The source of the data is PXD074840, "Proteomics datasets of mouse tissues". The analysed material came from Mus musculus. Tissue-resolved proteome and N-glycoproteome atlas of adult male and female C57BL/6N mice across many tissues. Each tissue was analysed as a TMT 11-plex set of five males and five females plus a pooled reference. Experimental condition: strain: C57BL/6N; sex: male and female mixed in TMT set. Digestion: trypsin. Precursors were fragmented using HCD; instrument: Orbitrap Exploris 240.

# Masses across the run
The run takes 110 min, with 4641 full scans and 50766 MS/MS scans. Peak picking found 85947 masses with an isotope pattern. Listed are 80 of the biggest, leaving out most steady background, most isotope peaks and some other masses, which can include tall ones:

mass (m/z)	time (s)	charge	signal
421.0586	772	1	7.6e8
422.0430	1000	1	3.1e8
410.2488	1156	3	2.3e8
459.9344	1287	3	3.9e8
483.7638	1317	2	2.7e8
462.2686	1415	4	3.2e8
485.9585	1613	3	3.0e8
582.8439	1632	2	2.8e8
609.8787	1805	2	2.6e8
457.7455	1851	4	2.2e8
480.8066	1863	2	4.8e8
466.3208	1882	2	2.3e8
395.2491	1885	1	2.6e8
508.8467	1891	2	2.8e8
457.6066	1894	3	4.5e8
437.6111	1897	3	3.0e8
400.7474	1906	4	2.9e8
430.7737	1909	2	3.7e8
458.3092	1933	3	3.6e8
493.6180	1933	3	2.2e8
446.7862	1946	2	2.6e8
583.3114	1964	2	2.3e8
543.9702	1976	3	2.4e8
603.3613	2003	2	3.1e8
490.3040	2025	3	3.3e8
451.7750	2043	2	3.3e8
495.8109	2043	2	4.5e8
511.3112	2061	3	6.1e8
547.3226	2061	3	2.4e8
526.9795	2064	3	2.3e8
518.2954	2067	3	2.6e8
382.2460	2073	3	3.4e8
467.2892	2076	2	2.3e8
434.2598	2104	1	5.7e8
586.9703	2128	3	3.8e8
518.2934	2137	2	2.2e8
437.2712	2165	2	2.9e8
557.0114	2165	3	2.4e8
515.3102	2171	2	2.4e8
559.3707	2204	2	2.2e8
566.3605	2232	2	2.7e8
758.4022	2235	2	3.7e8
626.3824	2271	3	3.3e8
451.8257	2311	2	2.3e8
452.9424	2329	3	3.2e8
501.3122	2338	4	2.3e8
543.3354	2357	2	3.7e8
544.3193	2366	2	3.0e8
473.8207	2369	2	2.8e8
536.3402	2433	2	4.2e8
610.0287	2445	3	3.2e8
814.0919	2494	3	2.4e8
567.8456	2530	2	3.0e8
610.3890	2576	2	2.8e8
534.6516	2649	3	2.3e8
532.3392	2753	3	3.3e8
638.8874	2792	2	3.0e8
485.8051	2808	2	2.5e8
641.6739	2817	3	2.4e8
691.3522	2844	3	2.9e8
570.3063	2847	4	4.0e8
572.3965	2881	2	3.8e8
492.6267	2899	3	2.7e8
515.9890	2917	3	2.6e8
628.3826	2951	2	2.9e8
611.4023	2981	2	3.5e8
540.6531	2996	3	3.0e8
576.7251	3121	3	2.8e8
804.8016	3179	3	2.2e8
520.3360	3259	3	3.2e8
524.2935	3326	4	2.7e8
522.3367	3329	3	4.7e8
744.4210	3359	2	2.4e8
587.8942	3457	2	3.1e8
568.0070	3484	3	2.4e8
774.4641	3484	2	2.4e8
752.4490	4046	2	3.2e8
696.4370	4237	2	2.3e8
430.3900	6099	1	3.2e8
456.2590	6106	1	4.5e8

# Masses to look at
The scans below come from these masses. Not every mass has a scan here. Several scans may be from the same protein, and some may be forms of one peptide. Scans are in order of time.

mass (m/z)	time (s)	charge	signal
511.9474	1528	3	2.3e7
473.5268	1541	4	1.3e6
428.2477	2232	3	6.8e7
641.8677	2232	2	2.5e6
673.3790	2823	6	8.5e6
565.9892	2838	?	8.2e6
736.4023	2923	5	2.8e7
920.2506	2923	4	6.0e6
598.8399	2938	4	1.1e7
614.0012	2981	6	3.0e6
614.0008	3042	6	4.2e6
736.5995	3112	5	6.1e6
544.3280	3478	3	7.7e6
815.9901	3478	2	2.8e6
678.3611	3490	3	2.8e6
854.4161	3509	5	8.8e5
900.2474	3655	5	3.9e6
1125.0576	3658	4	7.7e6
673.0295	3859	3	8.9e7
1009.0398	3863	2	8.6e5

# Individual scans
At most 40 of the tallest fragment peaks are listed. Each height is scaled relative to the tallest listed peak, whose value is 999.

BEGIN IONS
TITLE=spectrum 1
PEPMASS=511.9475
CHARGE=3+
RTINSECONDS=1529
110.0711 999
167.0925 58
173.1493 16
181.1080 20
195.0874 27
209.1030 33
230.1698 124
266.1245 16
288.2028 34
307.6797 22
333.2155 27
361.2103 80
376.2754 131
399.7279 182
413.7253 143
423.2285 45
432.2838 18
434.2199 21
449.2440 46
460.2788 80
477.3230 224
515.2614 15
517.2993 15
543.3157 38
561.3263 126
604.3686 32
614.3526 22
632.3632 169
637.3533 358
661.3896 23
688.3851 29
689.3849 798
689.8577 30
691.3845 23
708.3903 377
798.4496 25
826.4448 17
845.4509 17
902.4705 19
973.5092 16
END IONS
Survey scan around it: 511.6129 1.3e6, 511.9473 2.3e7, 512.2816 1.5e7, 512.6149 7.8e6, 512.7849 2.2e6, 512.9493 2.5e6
Sequence: [+229.1629]-MVTAGHAC[+57.0215]TK[+229.1629]
Estimated confidence: near certain, 99%
Peaks accounted for: 376.2754 is y1; 477.3230 is y2; 637.3533 is y3; 708.3903 is y4; 845.4509 is y5; 423.2285 is y5++; 902.4705 is y6; 973.5092 is y7; 361.2103 is b1; 460.2788 is b2; 561.3263 is b3; 632.3632 is b4; 689.3849 is b5; 826.4448 is b6; 413.7253 is b6++; 449.2440 is b7++; 543.3157 is b3-H2O; 614.3526 is b4-H2O; 333.2155 is a1; 432.2838 is a2; 604.3686 is a4; 661.3896 is a5; 798.4496 is a6; 167.0925 is internal-GH-CO; 181.1080 is internal-HA-CO; 195.0874 is internal-GH; 209.1030 is internal-HA; 266.1245 is internal-AGH; 110.0711 is imm H; 230.1698 is tag ion

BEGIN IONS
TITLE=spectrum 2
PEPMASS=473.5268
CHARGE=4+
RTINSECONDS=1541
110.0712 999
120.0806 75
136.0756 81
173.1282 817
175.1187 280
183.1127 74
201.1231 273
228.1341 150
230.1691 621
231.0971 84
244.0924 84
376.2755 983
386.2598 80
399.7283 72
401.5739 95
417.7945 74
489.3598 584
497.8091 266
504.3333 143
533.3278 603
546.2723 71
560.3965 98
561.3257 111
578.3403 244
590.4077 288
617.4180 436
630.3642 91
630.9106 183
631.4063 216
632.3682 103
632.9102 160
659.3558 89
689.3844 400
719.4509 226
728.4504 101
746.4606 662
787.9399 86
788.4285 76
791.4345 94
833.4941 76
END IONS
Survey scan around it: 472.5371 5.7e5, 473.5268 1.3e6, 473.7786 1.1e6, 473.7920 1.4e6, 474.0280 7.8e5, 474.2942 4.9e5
Compared with scan 1, the neutral mass is about 357.26 Da heavier. Shared peaks include scan 1's b3, b4, b5 and y1.
Sequence: [+229.1629]-MVTAGHAC[+57.0215]TK[+229.1629]K[+229.1629]
Estimated confidence: near certain, 99%
Peaks accounted for: 376.2755 is y1; 417.7945 is y3++; 497.8091 is y4++; 533.3278 is y5++; 401.5739 is y6+++; 630.3642 is y7++; 561.3257 is b3; 632.3682 is b4; 689.3844 is b5; 110.0712 is imm H; 230.1691 is tag ion

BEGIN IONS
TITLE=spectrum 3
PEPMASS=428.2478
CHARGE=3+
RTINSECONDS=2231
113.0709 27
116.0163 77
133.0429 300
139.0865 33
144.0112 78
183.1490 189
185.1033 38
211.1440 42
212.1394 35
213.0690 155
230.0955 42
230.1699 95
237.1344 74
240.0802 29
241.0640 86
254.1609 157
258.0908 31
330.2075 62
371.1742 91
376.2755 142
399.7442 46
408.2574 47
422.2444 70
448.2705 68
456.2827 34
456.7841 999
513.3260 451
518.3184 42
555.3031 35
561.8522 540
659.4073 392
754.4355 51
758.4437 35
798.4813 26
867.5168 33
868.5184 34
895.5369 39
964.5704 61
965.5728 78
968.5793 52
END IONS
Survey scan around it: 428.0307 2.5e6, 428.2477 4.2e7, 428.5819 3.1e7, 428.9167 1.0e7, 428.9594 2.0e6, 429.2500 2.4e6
Sequence: C[+57.0215]PLPRPWK[+229.1629]
Estimated confidence: near certain, 99%
Peaks accounted for: 376.2755 is y1; 659.4073 is y3; 330.2075 is y3++; 408.2574 is y4++; 456.7841 is y5++; 513.3260 is y6++; 561.8522 is y7++; 258.0908 is b2; 371.1742 is b3; 798.4813 is y4-NH3; 399.7442 is y4-NH3++; 895.5369 is y5-NH3; 448.2705 is y5-NH3++; 240.0802 is b2-H2O; 133.0429 is a1; 230.0955 is a2; 422.2444 is precursor-H2O+++; 183.1490 is internal-PL-CO; 211.1440 is internal-PL; 254.1609 is internal-PR; 230.1699 is tag ion

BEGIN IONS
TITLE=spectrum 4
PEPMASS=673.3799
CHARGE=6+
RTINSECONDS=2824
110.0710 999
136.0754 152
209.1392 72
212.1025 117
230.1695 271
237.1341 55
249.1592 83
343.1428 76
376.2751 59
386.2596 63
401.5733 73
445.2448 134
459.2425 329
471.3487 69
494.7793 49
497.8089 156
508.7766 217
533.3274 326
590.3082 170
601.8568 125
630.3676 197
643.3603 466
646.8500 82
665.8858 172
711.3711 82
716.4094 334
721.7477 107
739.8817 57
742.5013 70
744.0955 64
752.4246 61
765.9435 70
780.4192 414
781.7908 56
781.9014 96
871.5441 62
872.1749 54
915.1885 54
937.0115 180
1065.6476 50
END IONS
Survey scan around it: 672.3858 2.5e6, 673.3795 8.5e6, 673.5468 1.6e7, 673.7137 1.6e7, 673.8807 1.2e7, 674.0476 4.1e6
Compared with scan 2, this peptide measures about 2144.16 Da heavier. Shared peaks include that scan's y1, y4++, y5++, y6+++ and y7++.
Sequence: [+229.1629]-ALNDHHVYLEGTLLK[+229.1629]PNMVTAGHAC[+57.0215]TK[+229.1629]K[+229.1629]
Estimated confidence: near certain, 99%
Peaks accounted for: 376.2751 is y1; 497.8089 is y4++; 1065.6476 is y5; 533.3274 is y5++; 601.8568 is y6++; 401.5733 is y6+++; 630.3676 is y7++; 665.8858 is y8++; 716.4094 is y9++; 765.9435 is y10++; 937.0115 is y13++; 744.0955 is y14+++; 781.7908 is y15+++; 872.1749 is y18+++; 915.1885 is y19+++; 643.3603 is b4; 780.4192 is b5; 459.2425 is b6++; 508.7766 is b7++; 590.3082 is b8++; 646.8500 is b9++; 711.3711 is b10++; 739.8817 is b11++; 721.7477 is b15+++; 752.4246 is a5; 209.1392 is internal-HV-CO; 212.1025 is internal-PN; 237.1341 is internal-HV; 343.1428 is internal-PNM; 471.3487 is internal-LK[+229.1629]; 110.0710 is imm H; 136.0754 is imm Y; 230.1695 is tag ion

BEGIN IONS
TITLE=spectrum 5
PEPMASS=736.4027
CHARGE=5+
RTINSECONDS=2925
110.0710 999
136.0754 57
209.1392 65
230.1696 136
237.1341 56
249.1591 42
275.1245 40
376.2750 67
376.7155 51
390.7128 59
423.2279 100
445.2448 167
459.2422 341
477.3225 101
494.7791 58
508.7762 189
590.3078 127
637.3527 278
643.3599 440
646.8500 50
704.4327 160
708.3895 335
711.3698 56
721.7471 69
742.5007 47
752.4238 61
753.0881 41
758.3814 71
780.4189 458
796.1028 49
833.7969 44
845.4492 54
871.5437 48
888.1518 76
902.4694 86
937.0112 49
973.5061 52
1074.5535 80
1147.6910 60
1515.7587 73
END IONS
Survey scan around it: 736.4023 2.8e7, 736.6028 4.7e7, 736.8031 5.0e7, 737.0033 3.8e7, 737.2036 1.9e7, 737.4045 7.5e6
Relative to scan 4, the neutral mass is about 357.26 Da lighter. The peaks in common include that scan's b5, b6++, b7++, b8++, b9++, b10++, b15+++ and y1. Moved by the same mass, divided by the ion's charge: that scan's y5 to 708.3895 (y4 here), y6++ to 423.2279 (y5++ here), y13++ to 758.3814 (y12++ here), y18+++ to 753.0881 (y17+++ here), y19+++ to 796.1028 (y18+++ here).
Sequence: [+229.1629]-ALNDHHVYLEGTLLK[+229.1629]PNMVTAGHAC[+57.0215]TK[+229.1629]
Estimated confidence: near certain, 99%
Peaks accounted for: 376.2750 is y1; 477.3225 is y2; 637.3527 is y3; 708.3895 is y4; 845.4492 is y5; 423.2279 is y5++; 902.4694 is y6; 973.5061 is y7; 1074.5535 is y8; 1515.7587 is y12; 758.3814 is y12++; 937.0112 is y13++; 753.0881 is y17+++; 796.1028 is y18+++; 833.7969 is y19+++; 888.1518 is y20+++; 643.3599 is b4; 780.4189 is b5; 390.7128 is b5++; 459.2422 is b6++; 508.7762 is b7++; 590.3078 is b8++; 646.8500 is b9++; 711.3698 is b10++; 721.7471 is b15+++; 752.4238 is a5; 209.1392 is internal-HV-CO; 237.1341 is internal-HV; 275.1245 is internal-HH; 110.0710 is imm H; 136.0754 is imm Y; 230.1696 is tag ion

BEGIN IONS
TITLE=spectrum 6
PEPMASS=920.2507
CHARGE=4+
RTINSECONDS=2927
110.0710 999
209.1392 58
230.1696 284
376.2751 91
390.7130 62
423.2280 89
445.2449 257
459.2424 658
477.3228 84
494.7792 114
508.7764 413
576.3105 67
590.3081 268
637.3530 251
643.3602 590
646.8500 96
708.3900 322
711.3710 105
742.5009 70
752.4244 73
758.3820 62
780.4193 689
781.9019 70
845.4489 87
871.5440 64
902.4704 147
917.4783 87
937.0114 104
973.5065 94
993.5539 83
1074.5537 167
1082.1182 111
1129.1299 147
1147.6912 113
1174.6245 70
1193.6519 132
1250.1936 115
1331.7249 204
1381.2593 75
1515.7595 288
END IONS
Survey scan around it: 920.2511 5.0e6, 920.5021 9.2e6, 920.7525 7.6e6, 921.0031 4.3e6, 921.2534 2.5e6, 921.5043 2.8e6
The same neutral mass as scan 5, in a different charge state and at about the same time. Recurring here: that scan's y5, y5++, y6, y7, y8, y12, y12++ and y13++.
Sequence: [+229.1629]-ALNDHHVYLEGTLLK[+229.1629]PNMVTAGHAC[+57.0215]TK[+229.1629]
Estimated confidence: near certain, 99%
Peaks accounted for: 376.2751 is y1; 477.3228 is y2; 637.3530 is y3; 708.3900 is y4; 845.4489 is y5; 423.2280 is y5++; 902.4704 is y6; 973.5065 is y7; 1074.5537 is y8; 1515.7595 is y12; 758.3820 is y12++; 937.0114 is y13++; 993.5539 is y14++; 1129.1299 is y17++; 1193.6519 is y18++; 1250.1936 is y19++; 1331.7249 is y20++; 1381.2593 is y21++; 643.3602 is b4; 780.4193 is b5; 390.7130 is b5++; 917.4783 is b6; 459.2424 is b6++; 508.7764 is b7++; 590.3081 is b8++; 646.8500 is b9++; 711.3710 is b10++; 1082.1182 is b15++; 752.4244 is a5; 110.0710 is imm H; 230.1696 is tag ion

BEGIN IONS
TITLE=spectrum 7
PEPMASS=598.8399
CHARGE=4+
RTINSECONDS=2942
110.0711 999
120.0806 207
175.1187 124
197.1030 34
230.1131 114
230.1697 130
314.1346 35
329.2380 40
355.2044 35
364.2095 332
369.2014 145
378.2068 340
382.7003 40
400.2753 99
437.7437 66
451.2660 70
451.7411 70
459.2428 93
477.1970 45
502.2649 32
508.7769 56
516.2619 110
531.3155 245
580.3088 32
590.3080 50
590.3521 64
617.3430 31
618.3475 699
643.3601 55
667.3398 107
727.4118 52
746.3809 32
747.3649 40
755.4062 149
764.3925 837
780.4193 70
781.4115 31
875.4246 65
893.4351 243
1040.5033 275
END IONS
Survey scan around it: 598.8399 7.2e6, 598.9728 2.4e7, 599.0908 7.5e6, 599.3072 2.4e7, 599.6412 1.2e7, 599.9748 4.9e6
Compared with scan 6, the neutral mass is about 1285.64 Da lighter. The peaks in common include scan 6's b4, b5, b6++, b7++ and b8++. Shifted by that mass: scan 6's y12 to 230.1131 (y2 here).
Sequence: [+229.1629]-ALNDHHVYLEGTLLK[+229.1629]PN
Estimated confidence: very likely, 85%
Peaks accounted for: 230.1131 is y2; 643.3601 is b4; 780.4193 is b5; 459.2428 is b6++; 508.7769 is b7++; 590.3080 is b8++; 110.0711 is imm H; 230.1697 is tag ion

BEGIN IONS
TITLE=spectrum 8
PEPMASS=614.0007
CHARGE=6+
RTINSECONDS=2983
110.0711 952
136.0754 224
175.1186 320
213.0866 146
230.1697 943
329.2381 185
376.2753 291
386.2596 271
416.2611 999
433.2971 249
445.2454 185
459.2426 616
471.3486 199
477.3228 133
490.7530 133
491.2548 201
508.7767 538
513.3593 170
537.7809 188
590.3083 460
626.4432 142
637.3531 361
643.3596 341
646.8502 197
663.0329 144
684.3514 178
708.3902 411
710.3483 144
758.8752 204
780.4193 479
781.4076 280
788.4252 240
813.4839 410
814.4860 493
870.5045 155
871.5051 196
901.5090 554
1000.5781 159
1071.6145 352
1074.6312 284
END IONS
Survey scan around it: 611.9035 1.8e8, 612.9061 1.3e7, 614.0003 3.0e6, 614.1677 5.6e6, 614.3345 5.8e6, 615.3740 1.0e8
Relative to scan 5, this peptide measures about 0.98 Da heavier. Shared peaks include scan 5's b6++, b7++, b8++, b9++, y1, y2, y3 and y4. Shifted by that mass, divided by the ion's charge: scan 5's y12++ to 758.8752.
Sequence: [+229.1629]-ALNDHHVYLEGTLLK[+229.1629]PN[+0.9840]MVTAGHAC[+57.0215]TK[+229.1629]
Estimated confidence: very likely, 90%
Peaks accounted for: 376.2753 is y1; 477.3228 is y2; 637.3531 is y3; 708.3902 is y4; 537.7809 is y8++; 710.3483 is y11++; 758.8752 is y12++; 663.0329 is y14+++; 643.3596 is b4; 780.4193 is b5; 459.2426 is b6++; 508.7767 is b7++; 590.3083 is b8++; 646.8502 is b9++; 781.4076 is b12-H2O++; 213.0866 is internal-PN[+0.9840]; 471.3486 is internal-LK[+229.1629]; 110.0711 is imm H; 136.0754 is imm Y; 230.1697 is tag ion

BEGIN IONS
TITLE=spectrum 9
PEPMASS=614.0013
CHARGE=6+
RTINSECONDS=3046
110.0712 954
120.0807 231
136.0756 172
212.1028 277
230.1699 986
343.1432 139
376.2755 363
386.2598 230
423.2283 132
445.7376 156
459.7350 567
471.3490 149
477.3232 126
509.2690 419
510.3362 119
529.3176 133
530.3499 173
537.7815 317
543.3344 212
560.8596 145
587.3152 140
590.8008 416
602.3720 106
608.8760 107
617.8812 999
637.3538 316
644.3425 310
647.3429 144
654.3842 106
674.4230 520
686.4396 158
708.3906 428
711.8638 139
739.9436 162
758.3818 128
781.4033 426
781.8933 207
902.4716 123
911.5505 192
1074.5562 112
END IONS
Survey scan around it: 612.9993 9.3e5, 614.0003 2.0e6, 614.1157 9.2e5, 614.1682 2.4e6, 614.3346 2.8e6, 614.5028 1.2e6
Same precursor as scan 8. A modification may sit on another residue here, which would move the fragments between the two sites. The peaks in common include scan 8's y1, y2, y3, y4 and y8++.
Sequence: [+229.1629]-ALN[+0.9840]DHHVYLEGTLLK[+229.1629]PNMVTAGHAC[+57.0215]TK[+229.1629]
Estimated confidence: very likely, 95%
Peaks accounted for: 376.2755 is y1; 477.3232 is y2; 637.3538 is y3; 708.3906 is y4; 423.2283 is y5++; 902.4716 is y6; 1074.5562 is y8; 537.7815 is y8++; 587.3152 is y9++; 758.3818 is y12++; 529.3176 is b3; 644.3425 is b4; 781.4033 is b5; 459.7350 is b6++; 509.2690 is b7++; 590.8008 is b8++; 647.3429 is b9++; 711.8638 is b10++; 781.8933 is b12-H2O++; 212.1028 is internal-PN; 343.1432 is internal-PNM; 471.3490 is internal-LK[+229.1629]; 110.0712 is imm H; 136.0756 is imm Y; 230.1699 is tag ion

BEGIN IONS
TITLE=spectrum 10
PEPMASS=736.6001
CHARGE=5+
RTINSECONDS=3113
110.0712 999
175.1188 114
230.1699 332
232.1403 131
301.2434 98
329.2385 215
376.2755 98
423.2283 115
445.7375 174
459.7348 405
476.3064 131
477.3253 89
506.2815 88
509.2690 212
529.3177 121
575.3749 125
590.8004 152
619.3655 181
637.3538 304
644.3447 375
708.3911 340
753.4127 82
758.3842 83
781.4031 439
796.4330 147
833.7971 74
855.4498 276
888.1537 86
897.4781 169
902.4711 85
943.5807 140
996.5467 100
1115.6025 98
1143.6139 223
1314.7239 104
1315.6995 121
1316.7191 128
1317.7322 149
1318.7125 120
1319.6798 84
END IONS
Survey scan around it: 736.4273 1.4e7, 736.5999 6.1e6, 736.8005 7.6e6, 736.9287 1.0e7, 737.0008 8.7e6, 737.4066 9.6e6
The same neutral mass as scan 9, in a different charge state. The peaks in common include that scan's b8++, y1, y2, y3, y4, y5++, y6 and y12++.
Sequence: [+229.1629]-ALN[+0.9840]DHHVYLEGTLLK[+229.1629]PNMVTAGHAC[+57.0215]TK[+229.1629]
Estimated confidence: very likely, 95%
Peaks accounted for: 376.2755 is y1; 477.3253 is y2; 637.3538 is y3; 708.3911 is y4; 423.2283 is y5++; 902.4711 is y6; 758.3842 is y12++; 833.7971 is y19+++; 888.1537 is y20+++; 529.3177 is b3; 644.3447 is b4; 781.4031 is b5; 459.7348 is b6++; 509.2690 is b7++; 590.8004 is b8++; 753.4127 is a5; 110.0712 is imm H; 230.1699 is tag ion

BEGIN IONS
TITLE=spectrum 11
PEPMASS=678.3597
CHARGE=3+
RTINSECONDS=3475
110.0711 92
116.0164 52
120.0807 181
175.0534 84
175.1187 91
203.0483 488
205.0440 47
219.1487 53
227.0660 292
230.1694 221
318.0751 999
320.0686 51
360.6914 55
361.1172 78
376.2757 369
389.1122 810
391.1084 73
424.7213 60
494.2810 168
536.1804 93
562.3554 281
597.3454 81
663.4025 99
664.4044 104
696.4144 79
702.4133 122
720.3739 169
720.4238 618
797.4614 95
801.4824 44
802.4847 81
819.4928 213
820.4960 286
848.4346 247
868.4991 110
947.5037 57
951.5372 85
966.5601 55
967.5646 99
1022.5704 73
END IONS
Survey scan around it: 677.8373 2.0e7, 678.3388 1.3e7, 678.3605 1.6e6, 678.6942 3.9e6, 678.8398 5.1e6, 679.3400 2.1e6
Sequence: [+229.1629]-YTPEQVAM[+15.9949]ATVTALHR
Estimated confidence: near certain, 99%
Peaks accounted for: 175.1187 is y1; 597.3454 is y5; 696.4144 is y6; 797.4614 is y7; 868.4991 is y8; 494.2810 is b2; 720.3739 is b4; 848.4346 is b5; 947.5037 is b6; 951.5372 is y9-CH4SO; 1022.5704 is y10-CH4SO; 110.0711 is imm H; 230.1694 is tag ion

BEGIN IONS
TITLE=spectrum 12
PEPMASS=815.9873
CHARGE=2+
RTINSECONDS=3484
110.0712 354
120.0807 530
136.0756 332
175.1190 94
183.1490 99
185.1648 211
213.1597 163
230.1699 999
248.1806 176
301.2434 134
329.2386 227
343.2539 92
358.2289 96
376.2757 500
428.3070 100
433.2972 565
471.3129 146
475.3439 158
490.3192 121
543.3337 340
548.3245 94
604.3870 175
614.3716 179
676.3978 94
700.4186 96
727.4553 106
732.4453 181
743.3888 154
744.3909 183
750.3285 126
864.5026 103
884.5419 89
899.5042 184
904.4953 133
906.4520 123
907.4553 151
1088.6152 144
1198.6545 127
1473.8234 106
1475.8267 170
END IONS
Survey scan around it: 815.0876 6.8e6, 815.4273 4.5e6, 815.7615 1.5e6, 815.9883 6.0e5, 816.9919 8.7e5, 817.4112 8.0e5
Sequence: [+229.1629]-LQASALAAWGGK[+229.1629]
Estimated confidence: near certain, 98%
Peaks accounted for: 376.2757 is y1; 433.2972 is y2; 490.3192 is y3; 676.3978 is y4; 343.2539 is b1; 471.3129 is b2; 700.4186 is b5; 884.5419 is b7; 230.1699 is tag ion
Probably mixed in: [+229.1629]-VVDALGNAIDGK[+229.1629] (2+, m/z 815.48): 428.3070 is b2; 543.3337 is b3; 548.3245 is y3; 614.3716 is b4; 727.4553 is b5; 732.4453 is y5

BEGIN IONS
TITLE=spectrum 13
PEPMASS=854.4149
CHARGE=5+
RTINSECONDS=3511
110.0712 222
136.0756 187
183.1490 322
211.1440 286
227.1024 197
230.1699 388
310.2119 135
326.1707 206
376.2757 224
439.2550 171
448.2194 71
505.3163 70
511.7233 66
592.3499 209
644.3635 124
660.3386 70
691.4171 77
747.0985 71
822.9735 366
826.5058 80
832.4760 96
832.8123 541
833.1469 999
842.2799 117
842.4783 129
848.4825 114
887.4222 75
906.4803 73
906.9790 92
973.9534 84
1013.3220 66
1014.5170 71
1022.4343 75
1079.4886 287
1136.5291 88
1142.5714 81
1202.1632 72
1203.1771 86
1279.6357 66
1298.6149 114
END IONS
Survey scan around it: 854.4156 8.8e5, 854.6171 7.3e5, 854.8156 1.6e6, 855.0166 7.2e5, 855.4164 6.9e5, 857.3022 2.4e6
Sequence: YASIC[+57.0215]QQNGLVPIVEPEVLPDGDHDLEHC[+57.0215]QYVSEK[+229.1629]
Estimated confidence: very likely, 90%
Peaks accounted for: 376.2757 is y1; 505.3163 is y2; 592.3499 is y3; 691.4171 is y4; 1142.5714 is y7; 1279.6357 is y8; 887.4222 is y12++; 1079.4886 is y16++; 1298.6149 is y20++; 1022.4343 is b9; 310.2119 is internal-LVP; 326.1707 is internal-VEP; 439.2550 is internal-PIVE; 110.0712 is imm H; 136.0756 is imm Y; 230.1699 is tag ion

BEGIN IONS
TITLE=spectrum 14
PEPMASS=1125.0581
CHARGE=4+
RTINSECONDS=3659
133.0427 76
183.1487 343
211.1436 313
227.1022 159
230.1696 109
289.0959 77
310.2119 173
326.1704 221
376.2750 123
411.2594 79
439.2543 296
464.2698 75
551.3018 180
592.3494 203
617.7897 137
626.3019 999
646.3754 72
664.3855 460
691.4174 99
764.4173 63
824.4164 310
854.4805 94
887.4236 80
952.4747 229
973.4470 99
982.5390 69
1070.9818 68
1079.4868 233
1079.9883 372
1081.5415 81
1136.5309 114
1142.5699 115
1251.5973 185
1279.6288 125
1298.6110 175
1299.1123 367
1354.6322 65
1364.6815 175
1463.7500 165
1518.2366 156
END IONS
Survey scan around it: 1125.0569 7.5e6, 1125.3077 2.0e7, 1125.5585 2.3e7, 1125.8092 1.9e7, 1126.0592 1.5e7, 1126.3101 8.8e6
Relative to scan 13, the neutral mass is about 229.17 Da heavier. The peaks in common include that scan's y1, y3, y4, y7, y8, y12++, y16++ and y20++. Shifted by that mass: scan 13's b9 to 1251.5973.
Sequence: [+229.1629]-YASIC[+57.0215]QQNGLVPIVEPEVLPDGDHDLEHC[+57.0215]QYVSEK[+229.1629]
Estimated confidence: near certain, 99%
Peaks accounted for: 376.2750 is y1; 592.3494 is y3; 691.4174 is y4; 854.4805 is y5; 982.5390 is y6; 1142.5699 is y7; 1279.6288 is y8; 887.4236 is y12++; 973.4470 is y14++; 1079.4868 is y16++; 1298.6110 is y20++; 464.2698 is b2; 551.3018 is b3; 664.3855 is b4; 824.4164 is b5; 952.4747 is b6; 1251.5973 is b9; 1364.6815 is b10; 1463.7500 is b11; 1070.9818 is y16-NH3++; 646.3754 is b4-H2O; 183.1487 is internal-PI-CO; 211.1436 is internal-PI; 227.1022 is internal-EP; 289.0959 is internal-C[+57.0215]Q; 310.2119 is internal-LVP; 326.1704 is internal-VEP; 439.2543 is internal-PIVE; 133.0427 is imm C(cam); 230.1696 is tag ion; 1079.9883 is y16++ isotope; 1299.1123 is y20++ isotope

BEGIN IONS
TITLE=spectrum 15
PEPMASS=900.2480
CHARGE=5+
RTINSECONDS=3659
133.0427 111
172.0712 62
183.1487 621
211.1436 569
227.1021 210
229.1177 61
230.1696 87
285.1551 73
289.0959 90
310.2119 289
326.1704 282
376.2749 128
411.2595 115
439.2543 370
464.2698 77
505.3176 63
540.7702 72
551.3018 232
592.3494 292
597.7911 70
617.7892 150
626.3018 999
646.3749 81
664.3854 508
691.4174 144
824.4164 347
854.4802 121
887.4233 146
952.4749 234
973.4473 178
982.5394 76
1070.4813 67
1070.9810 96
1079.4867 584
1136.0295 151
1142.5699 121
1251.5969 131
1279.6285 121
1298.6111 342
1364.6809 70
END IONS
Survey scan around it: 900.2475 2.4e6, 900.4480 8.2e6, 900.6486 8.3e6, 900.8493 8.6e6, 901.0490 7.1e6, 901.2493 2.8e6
The same neutral mass as scan 14, in a different charge state and at about the same time. Recurring here: that scan's y5, y6, y7, y8, y12++, y14++, y16++ and y20++.
Sequence: [+229.1629]-YASIC[+57.0215]QQNGLVPIVEPEVLPDGDHDLEHC[+57.0215]QYVSEK[+229.1629]
Estimated confidence: near certain, 99%
Peaks accounted for: 376.2749 is y1; 505.3176 is y2; 592.3494 is y3; 691.4174 is y4; 854.4802 is y5; 982.5394 is y6; 1142.5699 is y7; 1279.6285 is y8; 887.4233 is y12++; 973.4473 is y14++; 1079.4867 is y16++; 1136.0295 is y17++; 1298.6111 is y20++; 464.2698 is b2; 551.3018 is b3; 664.3854 is b4; 824.4164 is b5; 952.4749 is b6; 1251.5969 is b9; 1364.6809 is b10; 1070.4813 is y16-H2O++; 1070.9810 is y16-NH3++; 646.3749 is b4-H2O; 172.0712 is internal-NG; 183.1487 is internal-PI-CO; 211.1436 is internal-PI; 227.1021 is internal-EP; 229.1177 is internal-VE; 285.1551 is internal-NGL; 289.0959 is internal-C[+57.0215]Q; 310.2119 is internal-LVP; 326.1704 is internal-VEP; 439.2543 is internal-PIVE; 133.0427 is imm C(cam); 230.1696 is tag ion

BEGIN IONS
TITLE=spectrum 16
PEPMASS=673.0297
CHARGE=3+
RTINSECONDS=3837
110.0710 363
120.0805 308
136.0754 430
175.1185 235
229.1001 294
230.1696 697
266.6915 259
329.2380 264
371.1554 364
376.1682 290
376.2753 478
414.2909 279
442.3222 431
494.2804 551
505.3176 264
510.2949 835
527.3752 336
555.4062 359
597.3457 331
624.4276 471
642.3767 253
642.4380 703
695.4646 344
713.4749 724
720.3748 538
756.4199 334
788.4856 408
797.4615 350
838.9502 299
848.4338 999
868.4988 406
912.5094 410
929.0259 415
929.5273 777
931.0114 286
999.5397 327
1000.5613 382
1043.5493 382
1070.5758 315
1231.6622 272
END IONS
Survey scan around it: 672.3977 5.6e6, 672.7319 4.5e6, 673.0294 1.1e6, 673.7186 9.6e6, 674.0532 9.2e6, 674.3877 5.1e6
Against scan 11, this peptide measures about 15.99 Da lighter. The peaks in common include scan 11's b2, b4, b5, y1, y5, y7 and y8.
Sequence: [+229.1629]-YTPEQVAMATVTALHR
Estimated confidence: near certain, 99%
Peaks accounted for: 175.1185 is y1; 597.3457 is y5; 797.4615 is y7; 868.4988 is y8; 999.5397 is y9; 1070.5758 is y10; 494.2804 is b2; 720.3748 is b4; 848.4338 is b5; 110.0710 is imm H; 136.0754 is imm Y; 230.1696 is tag ion
Probably mixed in: [+229.1629]-LALFNPDVSWDRK[+229.1629] (3+, m/z 673.72): 376.2753 is y1; 414.2909 is b2; 527.3752 is b3; 788.4856 is b5; 1000.5613 is b7; 1231.6622 is y8

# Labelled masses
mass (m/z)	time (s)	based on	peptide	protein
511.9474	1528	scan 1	[+229.1629]-MVTAGHAC[+57.0215]TK[+229.1629]	Aldob
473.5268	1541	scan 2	[+229.1629]-MVTAGHAC[+57.0215]TK[+229.1629]K[+229.1629]	Aldob
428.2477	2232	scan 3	C[+57.0215]PLPRPWK[+229.1629]	Aldob
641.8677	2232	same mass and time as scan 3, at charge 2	C[+57.0215]PLPRPWK[+229.1629]	Aldob
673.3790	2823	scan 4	[+229.1629]-ALNDHHVYLEGTLLK[+229.1629]PNMVTAGHAC[+57.0215]TK[+229.1629]K[+229.1629]	Aldob
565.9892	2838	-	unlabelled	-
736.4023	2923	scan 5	[+229.1629]-ALNDHHVYLEGTLLK[+229.1629]PNMVTAGHAC[+57.0215]TK[+229.1629]	Aldob
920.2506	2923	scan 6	[+229.1629]-ALNDHHVYLEGTLLK[+229.1629]PNMVTAGHAC[+57.0215]TK[+229.1629]	Aldob
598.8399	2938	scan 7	[+229.1629]-ALNDHHVYLEGTLLK[+229.1629]PN	Aldob
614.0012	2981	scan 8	[+229.1629]-ALNDHHVYLEGTLLK[+229.1629]PN[+0.9840]MVTAGHAC[+57.0215]TK[+229.1629]	Aldob
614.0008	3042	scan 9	[+229.1629]-ALN[+0.9840]DHHVYLEGTLLK[+229.1629]PNMVTAGHAC[+57.0215]TK[+229.1629]	Aldob
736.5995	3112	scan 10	[+229.1629]-ALN[+0.9840]DHHVYLEGTLLK[+229.1629]PNMVTAGHAC[+57.0215]TK[+229.1629]	Aldob
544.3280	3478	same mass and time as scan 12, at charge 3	[+229.1629]-LQASALAAWGGK[+229.1629]	Aldob
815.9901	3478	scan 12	[+229.1629]-LQASALAAWGGK[+229.1629]	Aldob
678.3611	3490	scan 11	[+229.1629]-YTPEQVAM[+15.9949]ATVTALHR	Aldob
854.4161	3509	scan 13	YASIC[+57.0215]QQNGLVPIVEPEVLPDGDHDLEHC[+57.0215]QYVSEK[+229.1629]	Aldob
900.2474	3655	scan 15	[+229.1629]-YASIC[+57.0215]QQNGLVPIVEPEVLPDGDHDLEHC[+57.0215]QYVSEK[+229.1629]	Aldob
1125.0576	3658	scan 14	[+229.1629]-YASIC[+57.0215]QQNGLVPIVEPEVLPDGDHDLEHC[+57.0215]QYVSEK[+229.1629]	Aldob
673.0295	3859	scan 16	[+229.1629]-YTPEQVAMATVTALHR	Aldob
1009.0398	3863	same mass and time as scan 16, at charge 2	[+229.1629]-YTPEQVAMATVTALHR	Aldob

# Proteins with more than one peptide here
- Scans 1, 2, 3, 4, 5, 6, 7, 8, 9, 10, 11, 12, 13, 14, 15 and 16: 9 peptides of Fructose-bisphosphate aldolase B (Aldob, Q91Y97). These scans cover residues 174-208, 216-259, 290-297 and 306-317 of its 364 residues.